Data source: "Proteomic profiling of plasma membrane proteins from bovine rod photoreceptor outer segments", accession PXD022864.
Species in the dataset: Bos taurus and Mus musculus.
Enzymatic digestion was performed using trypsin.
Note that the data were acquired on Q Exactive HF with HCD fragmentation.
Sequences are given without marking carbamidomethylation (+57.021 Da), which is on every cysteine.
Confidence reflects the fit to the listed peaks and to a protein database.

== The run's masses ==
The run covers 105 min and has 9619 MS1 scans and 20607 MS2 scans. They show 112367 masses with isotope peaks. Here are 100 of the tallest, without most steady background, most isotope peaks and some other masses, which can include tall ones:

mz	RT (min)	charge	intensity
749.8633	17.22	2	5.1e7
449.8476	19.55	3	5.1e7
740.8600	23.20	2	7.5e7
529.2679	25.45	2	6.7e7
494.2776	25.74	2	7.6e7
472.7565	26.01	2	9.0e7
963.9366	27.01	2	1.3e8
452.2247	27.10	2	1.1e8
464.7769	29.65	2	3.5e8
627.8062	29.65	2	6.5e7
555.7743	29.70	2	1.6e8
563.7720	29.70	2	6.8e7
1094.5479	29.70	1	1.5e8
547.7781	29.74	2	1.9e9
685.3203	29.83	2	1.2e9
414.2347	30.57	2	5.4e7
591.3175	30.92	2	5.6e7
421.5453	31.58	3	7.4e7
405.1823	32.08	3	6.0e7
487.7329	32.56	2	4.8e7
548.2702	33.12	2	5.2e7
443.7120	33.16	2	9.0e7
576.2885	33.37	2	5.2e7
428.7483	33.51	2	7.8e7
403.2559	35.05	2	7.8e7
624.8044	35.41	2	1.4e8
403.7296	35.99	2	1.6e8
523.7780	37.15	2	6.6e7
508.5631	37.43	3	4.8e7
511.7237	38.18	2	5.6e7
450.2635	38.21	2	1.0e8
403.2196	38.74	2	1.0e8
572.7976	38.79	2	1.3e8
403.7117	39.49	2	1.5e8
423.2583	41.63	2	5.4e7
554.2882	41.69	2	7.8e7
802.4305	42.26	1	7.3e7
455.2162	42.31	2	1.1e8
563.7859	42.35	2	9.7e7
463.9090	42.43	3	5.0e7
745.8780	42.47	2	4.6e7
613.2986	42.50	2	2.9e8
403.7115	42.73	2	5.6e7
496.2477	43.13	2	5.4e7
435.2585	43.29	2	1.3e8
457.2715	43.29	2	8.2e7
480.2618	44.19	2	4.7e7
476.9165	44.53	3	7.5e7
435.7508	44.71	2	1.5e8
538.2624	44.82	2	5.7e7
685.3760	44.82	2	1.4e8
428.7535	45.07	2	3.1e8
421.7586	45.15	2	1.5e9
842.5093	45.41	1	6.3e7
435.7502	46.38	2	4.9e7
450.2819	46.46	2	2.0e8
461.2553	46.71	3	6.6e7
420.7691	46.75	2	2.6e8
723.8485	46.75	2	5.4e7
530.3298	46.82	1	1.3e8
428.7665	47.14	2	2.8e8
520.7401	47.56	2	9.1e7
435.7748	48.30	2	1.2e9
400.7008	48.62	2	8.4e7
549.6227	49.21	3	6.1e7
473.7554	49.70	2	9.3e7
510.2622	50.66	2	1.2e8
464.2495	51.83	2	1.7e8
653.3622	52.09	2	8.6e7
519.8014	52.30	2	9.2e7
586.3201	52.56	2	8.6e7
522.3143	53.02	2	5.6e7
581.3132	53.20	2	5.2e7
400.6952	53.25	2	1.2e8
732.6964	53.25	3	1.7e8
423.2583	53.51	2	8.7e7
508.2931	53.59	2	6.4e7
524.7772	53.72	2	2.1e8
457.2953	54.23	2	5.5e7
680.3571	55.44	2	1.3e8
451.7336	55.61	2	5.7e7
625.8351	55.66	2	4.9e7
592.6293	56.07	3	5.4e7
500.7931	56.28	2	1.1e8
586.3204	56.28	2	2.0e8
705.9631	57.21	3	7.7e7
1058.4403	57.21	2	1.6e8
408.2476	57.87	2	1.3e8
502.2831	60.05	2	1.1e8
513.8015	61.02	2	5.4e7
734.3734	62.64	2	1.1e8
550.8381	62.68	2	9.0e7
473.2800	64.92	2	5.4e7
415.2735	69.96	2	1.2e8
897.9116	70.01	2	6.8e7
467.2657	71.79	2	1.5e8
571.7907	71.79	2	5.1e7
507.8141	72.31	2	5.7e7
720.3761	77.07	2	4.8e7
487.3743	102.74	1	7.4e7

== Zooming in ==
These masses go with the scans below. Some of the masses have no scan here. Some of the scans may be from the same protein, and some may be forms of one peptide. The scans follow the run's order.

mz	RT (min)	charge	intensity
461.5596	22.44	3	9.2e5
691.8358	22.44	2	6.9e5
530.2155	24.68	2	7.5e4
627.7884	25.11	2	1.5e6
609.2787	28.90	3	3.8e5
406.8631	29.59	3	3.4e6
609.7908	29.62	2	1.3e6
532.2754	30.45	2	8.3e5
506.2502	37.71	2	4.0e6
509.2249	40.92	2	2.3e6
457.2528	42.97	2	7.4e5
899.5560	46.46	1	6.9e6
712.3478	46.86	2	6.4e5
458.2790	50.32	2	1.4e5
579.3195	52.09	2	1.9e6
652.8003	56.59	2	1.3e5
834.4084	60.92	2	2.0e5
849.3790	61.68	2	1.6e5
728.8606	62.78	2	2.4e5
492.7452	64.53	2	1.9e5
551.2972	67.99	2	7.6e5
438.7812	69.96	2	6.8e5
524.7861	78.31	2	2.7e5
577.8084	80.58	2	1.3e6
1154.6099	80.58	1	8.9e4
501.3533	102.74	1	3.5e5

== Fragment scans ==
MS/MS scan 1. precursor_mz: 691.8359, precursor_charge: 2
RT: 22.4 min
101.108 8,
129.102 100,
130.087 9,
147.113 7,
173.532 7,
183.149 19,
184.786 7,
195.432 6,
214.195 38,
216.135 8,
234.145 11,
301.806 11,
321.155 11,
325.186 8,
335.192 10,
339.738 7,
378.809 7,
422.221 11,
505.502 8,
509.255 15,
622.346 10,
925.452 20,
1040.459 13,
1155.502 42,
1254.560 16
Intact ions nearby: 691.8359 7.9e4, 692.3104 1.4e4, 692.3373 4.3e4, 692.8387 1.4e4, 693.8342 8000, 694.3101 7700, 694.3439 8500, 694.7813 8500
Shortlist:
- KVDDSSELSSTSK (99%)
Fragment assignments:
129.102 → y1-H2O
1155.502 → y11
925.452 → y9
1254.560 → y12
509.255 → y5
1040.459 → y10
234.145 → y2
422.221 → y4
335.192 → y3
622.346 → y6
130.087 → y1-NH3
325.186 → b3-H2O
101.108 → a1
216.135 → y2-H2O
147.113 → y1

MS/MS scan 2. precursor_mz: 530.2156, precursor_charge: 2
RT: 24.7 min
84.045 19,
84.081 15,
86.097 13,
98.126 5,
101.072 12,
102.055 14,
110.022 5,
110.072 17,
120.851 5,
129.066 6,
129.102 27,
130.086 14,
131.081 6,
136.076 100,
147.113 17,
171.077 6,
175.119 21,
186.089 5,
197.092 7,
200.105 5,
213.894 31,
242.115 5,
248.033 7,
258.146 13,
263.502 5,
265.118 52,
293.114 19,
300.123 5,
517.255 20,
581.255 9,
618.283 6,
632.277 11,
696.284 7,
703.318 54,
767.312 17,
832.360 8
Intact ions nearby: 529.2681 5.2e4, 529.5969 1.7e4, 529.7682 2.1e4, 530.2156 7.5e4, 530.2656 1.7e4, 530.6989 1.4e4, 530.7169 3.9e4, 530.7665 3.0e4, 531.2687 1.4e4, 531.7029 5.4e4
Shortlist:
- YEADM[+15.9949]CVR (98%)
Fragment assignments:
136.076 → Imm-Y
703.318 → y6-CH4SO
265.118 → a2
175.119 → y1
517.255 → y4-CH4SO
293.114 → b2
84.045 → Imm-E-H2O
767.312 → y6
102.055 → Imm-E
581.255 → y4
832.360 → y7-CH4SO
696.284 → y5

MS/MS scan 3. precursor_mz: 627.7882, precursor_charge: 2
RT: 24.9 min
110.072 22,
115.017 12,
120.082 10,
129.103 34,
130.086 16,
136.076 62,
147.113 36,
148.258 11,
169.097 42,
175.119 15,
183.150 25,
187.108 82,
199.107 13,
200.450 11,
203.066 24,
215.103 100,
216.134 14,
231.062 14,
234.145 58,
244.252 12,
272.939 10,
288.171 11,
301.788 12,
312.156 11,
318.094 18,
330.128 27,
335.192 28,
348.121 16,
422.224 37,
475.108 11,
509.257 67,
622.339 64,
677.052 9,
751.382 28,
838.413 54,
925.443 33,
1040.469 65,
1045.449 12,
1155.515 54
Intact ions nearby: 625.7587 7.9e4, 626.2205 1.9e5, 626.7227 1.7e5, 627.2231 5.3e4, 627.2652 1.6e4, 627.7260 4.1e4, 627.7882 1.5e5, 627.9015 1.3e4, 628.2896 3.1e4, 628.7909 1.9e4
Compared with scan 1, the neutral mass is about 128.10 Da lighter. Shared peaks include that scan's y1, y2, y3, y4, y5, y6, y9 and y10.
Shortlist:
- VDDSSELSSTSK (99%)
Fragment assignments:
215.103 → b2
187.108 → a2
509.257 → y5
1040.469 → y10
622.339 → y6
234.145 → y2
838.413 → y8
422.224 → y4
147.113 → y1
129.103 → y1-H2O
925.443 → y9
751.382 → y7
335.192 → y3
330.128 → b3
203.066 → int. DS
318.094 → int. DDS
130.086 → y1-NH3
216.134 → y2-H2O
231.062 → int. DD

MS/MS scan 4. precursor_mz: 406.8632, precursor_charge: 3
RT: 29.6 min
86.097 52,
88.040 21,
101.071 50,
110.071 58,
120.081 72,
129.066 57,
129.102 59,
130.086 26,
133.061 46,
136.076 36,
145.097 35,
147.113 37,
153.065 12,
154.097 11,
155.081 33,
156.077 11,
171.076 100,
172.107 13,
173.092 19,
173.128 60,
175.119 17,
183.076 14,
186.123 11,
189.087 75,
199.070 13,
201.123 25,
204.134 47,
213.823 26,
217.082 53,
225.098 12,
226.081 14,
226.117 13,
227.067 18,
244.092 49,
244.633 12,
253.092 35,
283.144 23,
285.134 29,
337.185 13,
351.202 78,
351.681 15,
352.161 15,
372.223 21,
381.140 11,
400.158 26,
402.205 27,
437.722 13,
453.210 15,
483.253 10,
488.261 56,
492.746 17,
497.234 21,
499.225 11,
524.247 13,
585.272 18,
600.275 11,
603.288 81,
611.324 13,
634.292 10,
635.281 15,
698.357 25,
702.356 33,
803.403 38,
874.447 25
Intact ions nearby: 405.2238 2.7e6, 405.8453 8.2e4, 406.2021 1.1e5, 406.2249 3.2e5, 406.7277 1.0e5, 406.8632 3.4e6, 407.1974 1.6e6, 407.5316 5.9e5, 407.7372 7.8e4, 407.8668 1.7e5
Shortlist:
- TDQATVDHFGK (99%)
Fragment assignments:
603.288 → y5
351.202 → y3
189.087 → a2
120.081 → Imm-F
173.128 → int. TV-CO
129.102 → y1-H2O
110.071 → Imm-H
488.261 → y4
217.082 → b2
101.071 → Imm-Q
244.092 → int. DQ
204.134 → y2
803.403 → y7
147.113 → y1
253.092 → int. DH
145.097 → int. AT-CO
702.356 → y6
155.081 → int. AT-H2O
285.134 → int. HF
402.205 → y7^2
130.086 → y1-NH3
400.158 → int. DHF
201.123 → int. TV
874.447 → y8
88.040 → Imm-D
173.092 → int. AT
585.272 → y5-H2O
492.746 → y9-H2O^2
453.210 → int. TVDH
351.681 → y6^2
352.161 → int. VDH
437.722 → y8^2
199.070 → b2-H2O
225.098 → int. DH-CO
244.633 → y4^2
186.123 → y2-H2O
499.225 → b9-H2O^2

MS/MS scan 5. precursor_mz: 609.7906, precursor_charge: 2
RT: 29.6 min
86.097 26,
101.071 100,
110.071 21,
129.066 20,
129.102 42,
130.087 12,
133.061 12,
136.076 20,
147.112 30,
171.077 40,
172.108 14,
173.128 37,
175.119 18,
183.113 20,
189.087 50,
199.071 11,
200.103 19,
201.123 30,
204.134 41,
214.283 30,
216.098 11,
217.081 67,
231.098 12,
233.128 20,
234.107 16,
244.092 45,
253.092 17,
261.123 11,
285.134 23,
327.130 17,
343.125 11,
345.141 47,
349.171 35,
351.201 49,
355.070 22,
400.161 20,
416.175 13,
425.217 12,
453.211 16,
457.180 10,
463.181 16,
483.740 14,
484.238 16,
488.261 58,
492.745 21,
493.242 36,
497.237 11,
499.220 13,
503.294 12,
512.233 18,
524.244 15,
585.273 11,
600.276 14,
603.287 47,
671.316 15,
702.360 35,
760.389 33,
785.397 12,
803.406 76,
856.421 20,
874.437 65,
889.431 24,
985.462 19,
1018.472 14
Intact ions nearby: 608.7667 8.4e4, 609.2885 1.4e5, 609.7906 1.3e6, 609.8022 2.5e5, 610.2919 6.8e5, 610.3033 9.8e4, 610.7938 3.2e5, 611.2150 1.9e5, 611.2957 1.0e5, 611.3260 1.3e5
Same neutral mass as scan 4, in a different charge state and at about the same time. The peaks in common include scan 4's y1, y2, y3, y4, y5, y6, y7 and y8.
Shortlist:
- TDQATVDHFGK (99%)
Fragment assignments:
101.071 → Imm-Q
803.406 → y7
217.081 → b2
874.437 → y8
488.261 → y4
189.087 → a2
351.201 → y3
345.141 → b3
603.287 → y5
244.092 → int. DQ
129.102 → y1-H2O
204.134 → y2
173.128 → int. TV-CO
493.242 → y9-NH3^2
702.360 → y6
201.123 → int. TV
147.112 → y1
285.134 → int. HF
110.071 → Imm-H
492.745 → y9-H2O^2
183.113 → int. TV-H2O
856.421 → y8-H2O
400.161 → int. DHF
985.462 → y9-NH3
200.103 → int. QA
327.130 → b3-H2O
253.092 → int. DH
453.211 → int. TVDH
172.108 → int. QA-CO
416.175 → b4
499.220 → b5-H2O
130.087 → y1-NH3
785.397 → y7-H2O
199.071 → b2-H2O
216.098 → int. DQ-CO
585.273 → y5-H2O
457.180 → int. DHFG

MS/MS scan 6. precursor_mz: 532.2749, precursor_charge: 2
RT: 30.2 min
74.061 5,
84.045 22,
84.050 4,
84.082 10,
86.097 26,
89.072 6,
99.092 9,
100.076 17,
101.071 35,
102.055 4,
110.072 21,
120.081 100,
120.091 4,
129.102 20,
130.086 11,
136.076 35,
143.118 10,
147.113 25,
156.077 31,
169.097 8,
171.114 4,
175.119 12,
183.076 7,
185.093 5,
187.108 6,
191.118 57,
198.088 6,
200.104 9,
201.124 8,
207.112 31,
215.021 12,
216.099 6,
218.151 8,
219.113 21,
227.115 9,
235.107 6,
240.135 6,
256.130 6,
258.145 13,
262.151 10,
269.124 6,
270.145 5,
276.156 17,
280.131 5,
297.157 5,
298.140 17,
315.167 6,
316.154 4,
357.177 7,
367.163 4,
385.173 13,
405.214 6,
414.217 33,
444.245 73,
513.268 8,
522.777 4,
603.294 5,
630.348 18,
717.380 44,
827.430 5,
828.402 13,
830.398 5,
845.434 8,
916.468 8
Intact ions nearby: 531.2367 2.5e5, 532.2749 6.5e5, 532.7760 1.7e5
Shortlist:
- FAQSVSPAEK (99%)
Fragment assignments:
120.081 → Imm-F
444.245 → y4
191.118 → a2
717.380 → y7
101.071 → Imm-Q
414.217 → y8-H2O^2
147.113 → y1
84.045 → Imm-E-H2O
219.113 → b2
129.102 → y1-H2O
630.348 → y6
298.140 → int. PAE
276.156 → y2
258.145 → y2-H2O
828.402 → y8-NH3
385.173 → int. SPAE
130.086 → y1-NH3
84.082 → Imm-K-NH3
200.104 → int. AQ
916.468 → y9
845.434 → y8
169.097 → int. PA
513.268 → y5-H2O
216.099 → int. QS
315.167 → int. QSV
198.088 → int. QS-H2O
256.130 → int. SPA
187.108 → int. SV
280.131 → int. PAE-H2O
297.157 → int. QSV-H2O
827.430 → y8-H2O
185.093 → int. SP
102.055 → Imm-E

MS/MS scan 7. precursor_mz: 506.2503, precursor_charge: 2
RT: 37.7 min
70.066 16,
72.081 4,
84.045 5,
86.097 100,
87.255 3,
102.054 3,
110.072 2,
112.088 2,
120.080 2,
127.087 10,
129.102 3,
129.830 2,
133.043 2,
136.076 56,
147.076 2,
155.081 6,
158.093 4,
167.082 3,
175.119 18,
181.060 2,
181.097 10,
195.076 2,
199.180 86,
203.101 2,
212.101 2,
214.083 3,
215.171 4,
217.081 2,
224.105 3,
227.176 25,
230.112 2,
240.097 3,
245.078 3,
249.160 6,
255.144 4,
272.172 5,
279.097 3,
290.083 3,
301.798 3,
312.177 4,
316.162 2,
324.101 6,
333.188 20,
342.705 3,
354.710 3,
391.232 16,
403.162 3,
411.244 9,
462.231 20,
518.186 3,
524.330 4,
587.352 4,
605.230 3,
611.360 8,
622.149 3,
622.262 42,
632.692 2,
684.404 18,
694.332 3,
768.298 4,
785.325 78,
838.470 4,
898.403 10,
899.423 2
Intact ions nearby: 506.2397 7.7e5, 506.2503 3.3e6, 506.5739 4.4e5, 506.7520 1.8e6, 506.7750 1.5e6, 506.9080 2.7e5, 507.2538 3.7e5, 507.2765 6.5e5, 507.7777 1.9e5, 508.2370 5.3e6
Shortlist:
- LLYCEGTR (99%)
Fragment assignments:
86.097 → Imm-L/I
199.180 → a2
785.325 → y6
136.076 → Imm-Y
622.262 → y5
227.176 → b2
333.188 → y3
462.231 → y4
175.119 → y1
898.403 → y7
324.101 → int. YC
84.045 → Imm-E-H2O
158.093 → y1-NH3
768.298 → y6-NH3
102.054 → Imm-E
290.083 → int. CE
605.230 → y5-NH3
316.162 → y3-NH3
112.088 → Imm-R-NH3
133.043 → Imm-C(cam)

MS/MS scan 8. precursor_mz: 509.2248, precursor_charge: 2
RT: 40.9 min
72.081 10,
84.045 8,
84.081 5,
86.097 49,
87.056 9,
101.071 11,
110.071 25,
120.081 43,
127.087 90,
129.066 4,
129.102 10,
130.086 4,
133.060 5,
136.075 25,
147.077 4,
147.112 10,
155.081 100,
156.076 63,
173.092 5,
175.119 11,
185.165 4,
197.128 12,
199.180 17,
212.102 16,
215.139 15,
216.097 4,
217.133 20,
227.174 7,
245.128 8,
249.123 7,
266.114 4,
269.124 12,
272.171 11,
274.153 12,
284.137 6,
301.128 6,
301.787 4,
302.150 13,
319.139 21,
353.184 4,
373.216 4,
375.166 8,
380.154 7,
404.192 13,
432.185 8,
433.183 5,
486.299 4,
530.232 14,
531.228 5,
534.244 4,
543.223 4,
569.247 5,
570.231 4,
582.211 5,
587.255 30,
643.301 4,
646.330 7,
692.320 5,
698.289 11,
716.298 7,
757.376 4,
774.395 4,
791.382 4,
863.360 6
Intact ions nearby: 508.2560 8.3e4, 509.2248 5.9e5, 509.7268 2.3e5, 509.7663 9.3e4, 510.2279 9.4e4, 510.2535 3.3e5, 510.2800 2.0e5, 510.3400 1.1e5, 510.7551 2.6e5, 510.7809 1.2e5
Shortlist:
- GPFEGPNYH (99%)
Fragment assignments:
155.081 → b2
127.087 → a2
156.076 → y1
120.081 → Imm-F
587.255 → y5
110.071 → Imm-H
136.075 → Imm-Y
319.139 → y2
217.133 → int. PF-CO
212.102 → int. PN
530.232 → y4
302.150 → b3
274.153 → a3
269.124 → int. GPN
698.289 → y6-H2O
87.056 → Imm-N
84.045 → Imm-E-H2O
375.166 → int. PNY
245.128 → int. PF
432.185 → y7^2
716.298 → y6
284.137 → b3-H2O
863.360 → y7
301.128 → y2-H2O
433.183 → y3
570.231 → y5-NH3

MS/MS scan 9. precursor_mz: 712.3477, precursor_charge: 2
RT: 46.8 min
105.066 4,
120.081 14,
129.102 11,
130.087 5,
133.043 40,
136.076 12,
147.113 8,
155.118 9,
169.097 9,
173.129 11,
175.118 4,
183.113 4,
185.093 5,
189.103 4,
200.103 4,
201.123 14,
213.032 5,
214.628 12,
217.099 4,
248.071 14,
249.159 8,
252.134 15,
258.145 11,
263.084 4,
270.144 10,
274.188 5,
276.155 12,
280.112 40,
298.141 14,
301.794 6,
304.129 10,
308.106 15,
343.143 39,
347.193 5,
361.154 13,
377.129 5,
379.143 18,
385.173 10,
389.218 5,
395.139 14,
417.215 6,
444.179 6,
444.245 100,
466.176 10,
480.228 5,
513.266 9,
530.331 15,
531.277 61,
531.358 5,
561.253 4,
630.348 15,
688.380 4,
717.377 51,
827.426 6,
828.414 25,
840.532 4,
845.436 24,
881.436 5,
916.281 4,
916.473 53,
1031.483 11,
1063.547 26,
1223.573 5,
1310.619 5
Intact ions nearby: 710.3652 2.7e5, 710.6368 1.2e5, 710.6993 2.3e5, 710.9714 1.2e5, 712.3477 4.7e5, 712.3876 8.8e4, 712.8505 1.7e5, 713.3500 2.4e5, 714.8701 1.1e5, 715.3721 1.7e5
Against scan 6, the neutral mass is about 360.15 Da heavier. The peaks in common include that scan's y1, y2, y4, y6, y7, y8 and y9.
Shortlist:
- LSCFAQSVSPAEK (99%)
Fragment assignments:
444.245 → y4
531.277 → y5
916.473 → y9
717.377 → y7
280.112 → int. CF-CO
133.043 → Imm-C(cam)
343.143 → b3-H2O
1063.547 → y10
828.414 → y8-NH3
845.436 → y8
379.143 → int. CFA
630.348 → y6
308.106 → int. CF
201.123 → b2
395.139 → int. SCF
298.141 → int. PAE
248.071 → int. SC
120.081 → Imm-F
361.154 → b3
276.155 → y2
129.102 → y1-H2O
173.129 → a2
258.145 → y2-H2O
466.176 → int. SCFA
385.173 → int. SPAE
513.266 → y5-H2O
169.097 → int. PA
147.113 → y1
827.426 → y8-H2O
130.087 → y1-NH3
377.129 → int. SCF-H2O
347.193 → y3
1223.573 → y11
185.093 → int. SP
200.103 → int. AQ
183.113 → b2-H2O
561.253 → b5-H2O

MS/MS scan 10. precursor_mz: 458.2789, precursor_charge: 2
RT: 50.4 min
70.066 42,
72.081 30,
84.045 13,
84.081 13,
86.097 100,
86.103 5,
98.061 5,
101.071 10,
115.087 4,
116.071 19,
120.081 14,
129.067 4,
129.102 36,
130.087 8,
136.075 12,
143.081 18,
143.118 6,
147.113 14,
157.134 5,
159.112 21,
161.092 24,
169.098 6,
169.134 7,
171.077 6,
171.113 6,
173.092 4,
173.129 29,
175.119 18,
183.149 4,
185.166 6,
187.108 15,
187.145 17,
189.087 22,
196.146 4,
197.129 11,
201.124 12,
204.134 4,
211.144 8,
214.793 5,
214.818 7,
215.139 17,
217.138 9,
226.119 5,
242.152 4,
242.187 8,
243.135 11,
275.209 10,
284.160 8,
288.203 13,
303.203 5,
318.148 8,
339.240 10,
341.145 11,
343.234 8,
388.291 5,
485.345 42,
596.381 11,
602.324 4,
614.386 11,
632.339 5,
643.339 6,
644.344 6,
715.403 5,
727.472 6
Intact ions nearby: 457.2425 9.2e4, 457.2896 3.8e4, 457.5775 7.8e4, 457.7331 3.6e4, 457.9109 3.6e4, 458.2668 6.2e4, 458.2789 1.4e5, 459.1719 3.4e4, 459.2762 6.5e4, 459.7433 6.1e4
Shortlist:
- STLEPLKK (50%)
- STIEPLKK (50%)
These differ only by I and L, which have the same mass.
Fragment assignments under the best match:
86.097 → Imm-L/I
70.066 → Imm-P
485.345 → y4
129.102 → y1-H2O
161.092 → a2
189.087 → b2
147.113 → y1
84.045 → Imm-E-H2O
84.081 → Imm-K-NH3
596.381 → y5-H2O
614.386 → y5
275.209 → y2
339.240 → int. PLK
284.160 → b3-H2O
130.087 → y1-NH3
727.472 → y6
171.077 → b2-H2O
388.291 → y3

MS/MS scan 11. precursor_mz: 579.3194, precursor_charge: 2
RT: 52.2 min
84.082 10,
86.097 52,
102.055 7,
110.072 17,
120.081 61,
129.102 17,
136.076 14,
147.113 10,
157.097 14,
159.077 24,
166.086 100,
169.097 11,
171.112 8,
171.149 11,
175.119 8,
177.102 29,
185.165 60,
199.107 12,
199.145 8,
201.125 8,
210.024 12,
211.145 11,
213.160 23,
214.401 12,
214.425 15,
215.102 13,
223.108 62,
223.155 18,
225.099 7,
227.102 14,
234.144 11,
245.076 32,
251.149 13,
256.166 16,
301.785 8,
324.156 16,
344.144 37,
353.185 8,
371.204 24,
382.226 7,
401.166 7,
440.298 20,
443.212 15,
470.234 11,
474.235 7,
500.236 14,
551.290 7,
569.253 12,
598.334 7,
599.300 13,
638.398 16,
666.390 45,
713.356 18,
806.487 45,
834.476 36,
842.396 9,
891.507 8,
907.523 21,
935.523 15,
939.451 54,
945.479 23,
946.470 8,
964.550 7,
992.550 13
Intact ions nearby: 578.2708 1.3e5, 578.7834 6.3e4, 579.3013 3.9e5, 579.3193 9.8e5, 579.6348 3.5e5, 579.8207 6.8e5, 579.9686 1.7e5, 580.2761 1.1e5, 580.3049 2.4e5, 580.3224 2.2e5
Shortlist:
- LVARPEPATGF (99%)
Fragment assignments:
166.086 → y1
223.108 → y2
120.081 → Imm-F
185.165 → a2
86.097 → Imm-L/I
806.487 → a8
666.390 → b6
834.476 → b8
159.077 → int. TG
213.160 → b2
945.479 → y9
440.298 → b4
324.156 → y3
638.398 → a6
935.523 → b9
227.102 → int. PE
992.550 → b10
199.107 → int. PE-CO
169.097 → int. PA
171.112 → int. VA
102.055 → Imm-E
382.226 → b7^2
474.235 → y5-H2O

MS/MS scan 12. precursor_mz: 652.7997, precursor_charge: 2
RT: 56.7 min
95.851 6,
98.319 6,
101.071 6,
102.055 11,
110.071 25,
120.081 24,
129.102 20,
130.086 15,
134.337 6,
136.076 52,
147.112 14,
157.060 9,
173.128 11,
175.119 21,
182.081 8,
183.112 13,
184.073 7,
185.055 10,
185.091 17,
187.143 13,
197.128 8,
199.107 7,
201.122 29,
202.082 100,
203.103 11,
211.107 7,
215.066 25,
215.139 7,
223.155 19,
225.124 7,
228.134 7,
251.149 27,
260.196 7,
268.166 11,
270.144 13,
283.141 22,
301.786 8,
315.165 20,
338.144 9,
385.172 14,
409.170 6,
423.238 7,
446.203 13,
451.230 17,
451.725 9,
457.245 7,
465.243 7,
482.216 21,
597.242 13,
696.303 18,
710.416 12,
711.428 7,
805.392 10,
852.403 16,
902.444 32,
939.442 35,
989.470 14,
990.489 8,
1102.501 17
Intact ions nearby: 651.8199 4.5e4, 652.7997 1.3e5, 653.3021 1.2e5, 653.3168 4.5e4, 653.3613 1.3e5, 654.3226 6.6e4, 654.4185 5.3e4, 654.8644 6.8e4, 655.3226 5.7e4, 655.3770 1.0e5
Shortlist:
- TTYSGVVDCFR (99%)
Fragment assignments:
136.076 → Imm-Y
939.442 → y8
120.081 → Imm-F
482.216 → y3
175.119 → y1
696.303 → y5
1102.501 → y9
185.091 → b2-H2O
852.403 → y7
597.242 → y4
203.103 → b2
409.170 → int. TYSG

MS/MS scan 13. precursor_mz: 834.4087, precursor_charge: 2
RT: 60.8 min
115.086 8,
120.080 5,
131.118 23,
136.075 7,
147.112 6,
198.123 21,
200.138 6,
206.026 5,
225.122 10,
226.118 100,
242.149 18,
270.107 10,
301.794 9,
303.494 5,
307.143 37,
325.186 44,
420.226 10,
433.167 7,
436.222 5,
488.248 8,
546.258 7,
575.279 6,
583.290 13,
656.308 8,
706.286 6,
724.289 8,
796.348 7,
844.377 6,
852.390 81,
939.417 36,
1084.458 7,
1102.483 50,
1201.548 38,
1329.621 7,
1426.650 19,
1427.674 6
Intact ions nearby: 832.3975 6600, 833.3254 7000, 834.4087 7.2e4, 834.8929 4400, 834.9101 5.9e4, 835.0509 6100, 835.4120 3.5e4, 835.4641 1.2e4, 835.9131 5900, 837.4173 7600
Shortlist:
- LQPQVYSPGDYICK (99%)
Fragment assignments:
226.118 → int. QP
852.390 → y7
1102.483 → y9
325.186 → int. PQV
1201.548 → y10
307.143 → y2
939.417 → y8
198.123 → int. QP-CO
1426.650 → y12
242.149 → b2
583.290 → y4
420.226 → y3
225.122 → b2-NH3
270.107 → int. PGD
656.308 → y11-H2O^2
488.248 → int. PQVY
1084.458 → y9-H2O
1329.621 → y11
433.167 → int. PGDY
136.075 → Imm-Y
706.286 → int. PGDYIC
147.112 → y1
575.279 → int. PQVYS

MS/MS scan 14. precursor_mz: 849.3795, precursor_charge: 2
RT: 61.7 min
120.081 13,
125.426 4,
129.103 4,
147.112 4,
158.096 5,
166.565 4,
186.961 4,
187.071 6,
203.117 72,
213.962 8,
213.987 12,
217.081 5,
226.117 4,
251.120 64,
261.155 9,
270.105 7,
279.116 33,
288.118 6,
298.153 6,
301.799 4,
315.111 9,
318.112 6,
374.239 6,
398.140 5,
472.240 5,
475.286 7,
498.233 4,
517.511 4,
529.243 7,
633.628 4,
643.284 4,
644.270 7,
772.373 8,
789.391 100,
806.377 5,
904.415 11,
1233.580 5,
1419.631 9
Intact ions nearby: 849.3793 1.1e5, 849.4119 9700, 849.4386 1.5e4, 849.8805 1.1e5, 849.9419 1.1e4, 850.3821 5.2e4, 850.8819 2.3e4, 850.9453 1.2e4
Shortlist:
- FMADTDLDPGCTLNK (99%)
Fragment assignments:
789.391 → y7
251.120 → a2
279.116 → b2
120.081 → Imm-F
904.415 → y8
1419.631 → y13
315.111 → int. PGC
261.155 → y2
270.105 → int. DPG
475.286 → y4
529.243 → int. PGCTL
187.071 → int. AD
288.118 → int. ADT
374.239 → y3
318.112 → int. MAD
1233.580 → y11
217.081 → int. DT
129.103 → y1-H2O
643.284 → int. PGCTLN
147.112 → y1

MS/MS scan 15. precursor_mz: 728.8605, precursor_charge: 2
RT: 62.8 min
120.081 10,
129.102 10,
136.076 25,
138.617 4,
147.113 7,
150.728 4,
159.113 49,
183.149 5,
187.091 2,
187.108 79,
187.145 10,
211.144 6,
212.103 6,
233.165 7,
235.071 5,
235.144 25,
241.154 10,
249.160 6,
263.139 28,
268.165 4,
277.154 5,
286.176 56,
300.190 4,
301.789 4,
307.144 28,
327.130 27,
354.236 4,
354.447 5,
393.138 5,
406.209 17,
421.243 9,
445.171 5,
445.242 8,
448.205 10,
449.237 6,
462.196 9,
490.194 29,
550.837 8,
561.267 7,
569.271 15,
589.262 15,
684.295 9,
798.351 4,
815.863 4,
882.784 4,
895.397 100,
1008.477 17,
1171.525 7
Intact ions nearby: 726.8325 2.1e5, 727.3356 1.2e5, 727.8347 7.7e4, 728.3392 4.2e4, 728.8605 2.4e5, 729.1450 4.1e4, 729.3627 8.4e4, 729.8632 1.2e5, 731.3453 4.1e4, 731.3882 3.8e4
Shortlist:
- SVVYLPNDYVCK (99%)
Fragment assignments:
895.397 → y7
187.108 → b2
286.176 → b3
159.113 → a2
490.194 → int. PNDY
307.144 → y2
263.139 → int. VY
327.130 → int. PND
136.076 → Imm-Y
235.144 → int. VY-CO
1008.477 → y8
406.209 → y3
589.262 → int. PNDYV
569.271 → y4
448.205 → y7^2
129.102 → y1-H2O
421.243 → a4
684.295 → y5
1171.525 → y9
147.113 → y1
449.237 → b4
211.144 → int. LP
212.103 → int. PN
249.160 → int. YL-CO
277.154 → int. YL
393.138 → int. NDY
183.149 → int. LP-CO
798.351 → y6
268.165 → b3-H2O

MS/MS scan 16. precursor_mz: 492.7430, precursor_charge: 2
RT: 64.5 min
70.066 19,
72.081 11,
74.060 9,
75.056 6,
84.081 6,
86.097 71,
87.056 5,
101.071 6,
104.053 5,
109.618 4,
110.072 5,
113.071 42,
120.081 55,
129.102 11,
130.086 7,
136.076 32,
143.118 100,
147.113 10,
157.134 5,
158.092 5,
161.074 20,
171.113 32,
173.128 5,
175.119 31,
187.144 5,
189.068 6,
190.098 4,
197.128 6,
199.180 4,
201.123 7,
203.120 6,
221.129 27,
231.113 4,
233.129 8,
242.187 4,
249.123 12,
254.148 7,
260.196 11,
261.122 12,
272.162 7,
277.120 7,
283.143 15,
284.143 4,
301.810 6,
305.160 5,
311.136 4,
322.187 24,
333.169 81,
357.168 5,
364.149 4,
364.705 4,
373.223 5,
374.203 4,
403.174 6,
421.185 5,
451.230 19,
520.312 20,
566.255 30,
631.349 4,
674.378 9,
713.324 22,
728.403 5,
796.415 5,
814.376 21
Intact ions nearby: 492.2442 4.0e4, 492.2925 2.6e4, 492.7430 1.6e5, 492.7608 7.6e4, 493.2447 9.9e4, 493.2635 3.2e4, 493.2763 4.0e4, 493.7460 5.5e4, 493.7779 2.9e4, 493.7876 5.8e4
Shortlist:
- GITFDEFR (99%)
Fragment assignments:
143.118 → a2
86.097 → Imm-L/I
120.081 → Imm-F
171.113 → b2
175.119 → y1
566.255 → y4
221.129 → int. TF-CO
322.187 → y2
713.324 → y5
814.376 → y6
451.230 → y3
249.123 → int. TF
74.060 → Imm-T
254.148 → b3-H2O
277.120 → int. EF
272.162 → b3
357.168 → y5^2
305.160 → y2-NH3
158.092 → y1-NH3
231.113 → int. TF-H2O
364.149 → int. TFD

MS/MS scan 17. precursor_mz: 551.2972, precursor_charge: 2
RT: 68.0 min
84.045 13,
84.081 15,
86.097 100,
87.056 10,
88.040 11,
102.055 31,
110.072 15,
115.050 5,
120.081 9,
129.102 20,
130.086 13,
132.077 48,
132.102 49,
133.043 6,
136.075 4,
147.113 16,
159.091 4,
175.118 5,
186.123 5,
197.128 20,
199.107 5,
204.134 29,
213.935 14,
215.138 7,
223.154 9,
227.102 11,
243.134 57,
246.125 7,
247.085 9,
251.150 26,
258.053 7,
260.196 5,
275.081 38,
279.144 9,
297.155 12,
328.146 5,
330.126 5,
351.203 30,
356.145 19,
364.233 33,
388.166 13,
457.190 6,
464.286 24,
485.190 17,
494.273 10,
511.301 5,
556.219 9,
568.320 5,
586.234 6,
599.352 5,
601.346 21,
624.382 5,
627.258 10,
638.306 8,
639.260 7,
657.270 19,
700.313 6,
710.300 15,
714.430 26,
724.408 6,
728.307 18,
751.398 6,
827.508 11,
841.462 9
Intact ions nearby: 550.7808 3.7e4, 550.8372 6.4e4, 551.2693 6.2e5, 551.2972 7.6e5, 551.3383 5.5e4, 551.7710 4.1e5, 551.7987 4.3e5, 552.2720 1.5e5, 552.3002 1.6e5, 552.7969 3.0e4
Shortlist:
- NCILHLFGK (99%)
Fragment assignments:
86.097 → Imm-L/I
275.081 → b2
364.233 → int. ILH
351.203 → y3
204.134 → y2
714.430 → y6
464.286 → y4
601.346 → y5
129.102 → y1-H2O
147.113 → y1
110.072 → Imm-H
84.081 → Imm-K-NH3
388.166 → b3
130.086 → y1-NH3
827.508 → y7
87.056 → a1
494.273 → y8^2
247.085 → a2
120.081 → Imm-F
638.306 → b5
258.053 → b2-NH3
133.043 → Imm-C(cam)
751.398 → b6
186.123 → y2-H2O
511.301 → int. LHLF

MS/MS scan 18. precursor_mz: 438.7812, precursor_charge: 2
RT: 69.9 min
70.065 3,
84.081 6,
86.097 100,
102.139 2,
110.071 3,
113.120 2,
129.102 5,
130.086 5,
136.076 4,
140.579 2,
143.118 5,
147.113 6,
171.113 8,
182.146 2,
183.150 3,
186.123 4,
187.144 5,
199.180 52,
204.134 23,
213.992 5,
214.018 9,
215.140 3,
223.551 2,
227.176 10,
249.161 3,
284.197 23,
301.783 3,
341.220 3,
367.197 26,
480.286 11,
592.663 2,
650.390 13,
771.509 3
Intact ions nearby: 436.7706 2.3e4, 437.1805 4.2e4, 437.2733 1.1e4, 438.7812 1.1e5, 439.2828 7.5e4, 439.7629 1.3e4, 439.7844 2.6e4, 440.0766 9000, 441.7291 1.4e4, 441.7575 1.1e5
Shortlist:
- LLGILYGK (99%)
Fragment assignments:
86.097 → Imm-L/I
199.180 → a2
367.197 → y3
284.197 → b3
204.134 → y2
650.390 → y6
480.286 → y4
227.176 → b2
171.113 → int. LG
84.081 → Imm-K-NH3
147.113 → y1
130.086 → y1-NH3
143.118 → int. LG-CO
129.102 → y1-H2O
186.123 → y2-H2O
136.076 → Imm-Y

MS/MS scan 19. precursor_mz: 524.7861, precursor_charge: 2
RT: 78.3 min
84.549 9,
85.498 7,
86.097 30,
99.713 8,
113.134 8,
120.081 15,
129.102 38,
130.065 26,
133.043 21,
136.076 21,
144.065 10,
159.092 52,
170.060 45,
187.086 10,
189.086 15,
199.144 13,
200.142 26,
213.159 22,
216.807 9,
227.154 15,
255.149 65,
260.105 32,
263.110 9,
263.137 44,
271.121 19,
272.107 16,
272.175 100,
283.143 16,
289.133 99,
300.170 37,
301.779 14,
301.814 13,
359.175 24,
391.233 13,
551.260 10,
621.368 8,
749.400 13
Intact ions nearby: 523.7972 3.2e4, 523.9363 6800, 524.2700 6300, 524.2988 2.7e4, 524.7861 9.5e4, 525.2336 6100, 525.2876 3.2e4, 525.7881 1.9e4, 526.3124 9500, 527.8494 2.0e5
Shortlist:
- WLVVCKPF (98%)
Fragment assignments:
272.175 → a2
159.092 → Imm-W
263.137 → y2
300.170 → b2
86.097 → Imm-L/I
359.175 → int. VVC
133.043 → Imm-C(cam)
120.081 → Imm-F
749.400 → y6
391.233 → y3
551.260 → y4

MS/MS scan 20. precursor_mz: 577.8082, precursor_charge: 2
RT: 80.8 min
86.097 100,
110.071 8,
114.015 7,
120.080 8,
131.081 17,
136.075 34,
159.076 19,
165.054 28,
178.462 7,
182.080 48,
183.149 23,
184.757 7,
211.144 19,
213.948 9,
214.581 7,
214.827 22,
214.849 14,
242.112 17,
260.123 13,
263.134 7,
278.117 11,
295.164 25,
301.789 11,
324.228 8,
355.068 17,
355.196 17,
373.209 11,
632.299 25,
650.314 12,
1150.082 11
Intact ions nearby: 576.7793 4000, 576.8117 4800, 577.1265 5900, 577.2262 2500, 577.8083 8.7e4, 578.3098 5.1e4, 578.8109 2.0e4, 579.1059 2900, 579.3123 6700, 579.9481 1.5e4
Shortlist:
- SATIYNPIIY (99%)
Fragment assignments:
86.097 → Imm-L/I
182.080 → y1
136.075 → Imm-Y
295.164 → y2
632.299 → b6-H2O
183.149 → int. PI-CO
211.144 → int. PI
159.076 → b2
355.196 → b4-H2O
131.081 → a2
242.112 → b3-H2O
260.123 → b3
650.314 → b6
373.209 → b4
324.228 → int. PII

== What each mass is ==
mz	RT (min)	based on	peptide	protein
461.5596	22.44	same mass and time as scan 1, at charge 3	KVDDSSELSSTSK	Opn1mw
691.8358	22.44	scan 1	KVDDSSELSSTSK	Opn1mw
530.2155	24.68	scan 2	YEADM[+15.9949]CVR	Agpat3
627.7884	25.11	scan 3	VDDSSELSSTSK	Opn1mw
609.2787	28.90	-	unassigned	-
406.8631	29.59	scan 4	TDQATVDHFGK	Agpat3
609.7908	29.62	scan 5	TDQATVDHFGK	Agpat3
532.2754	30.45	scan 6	FAQSVSPAEK	Fscn1
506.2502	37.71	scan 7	LLYCEGTR	Agpat3
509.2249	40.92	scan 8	GPFEGPNYH	Opn1mw
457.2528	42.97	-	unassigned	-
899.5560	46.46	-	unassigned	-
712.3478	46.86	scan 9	LSCFAQSVSPAEK	Fscn1
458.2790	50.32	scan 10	STLEPLKK (I or L uncertain)	Anp32a (or a close relative)
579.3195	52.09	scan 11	LVARPEPATGF	Fscn1
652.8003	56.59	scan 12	TTYSGVVDCFR	Slc25a12
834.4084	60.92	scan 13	LQPQVYSPGDYICK	Cnga1
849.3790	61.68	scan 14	FMADTDLDPGCTLNK	Tars1
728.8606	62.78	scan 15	SVVYLPNDYVCK	Cngb1
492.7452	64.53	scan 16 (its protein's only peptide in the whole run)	GITFDEFR	Micu3 (rests on one peptide)
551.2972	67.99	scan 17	NCILHLFGK	Opn1mw
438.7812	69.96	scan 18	LLGILYGK	Agpat3
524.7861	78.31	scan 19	WLVVCKPF	Opn1mw
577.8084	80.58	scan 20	SATIYNPIIY	Opn1mw (or a close relative)
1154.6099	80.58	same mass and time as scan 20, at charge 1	SATIYNPIIY	Opn1mw (or a close relative)
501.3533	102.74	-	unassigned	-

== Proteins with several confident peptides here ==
- Scans 1, 3, 8, 17, 19 and 20: 6 peptides of Medium-wave-sensitive opsin 1 (Opn1mw, O35599). These scans cover residues 33-41, 147-154, 308-317 and 326-347 of its 359 residues. 1 of the peptides could also come from a close relative.
- Scans 2, 4, 5, 7 and 18: 4 peptides of 1-acyl-sn-glycerol-3-phosphate acyltransferase gamma (Agpat3, Q9D517). These scans cover residues 77-87, 172-179, 240-247 and 249-256 of its 376 residues.
- Scans 6, 9 and 11: 3 peptides of Fascin (Fscn1, Q61553). These scans cover residues 119-131 and 202-212 of its 493 residues.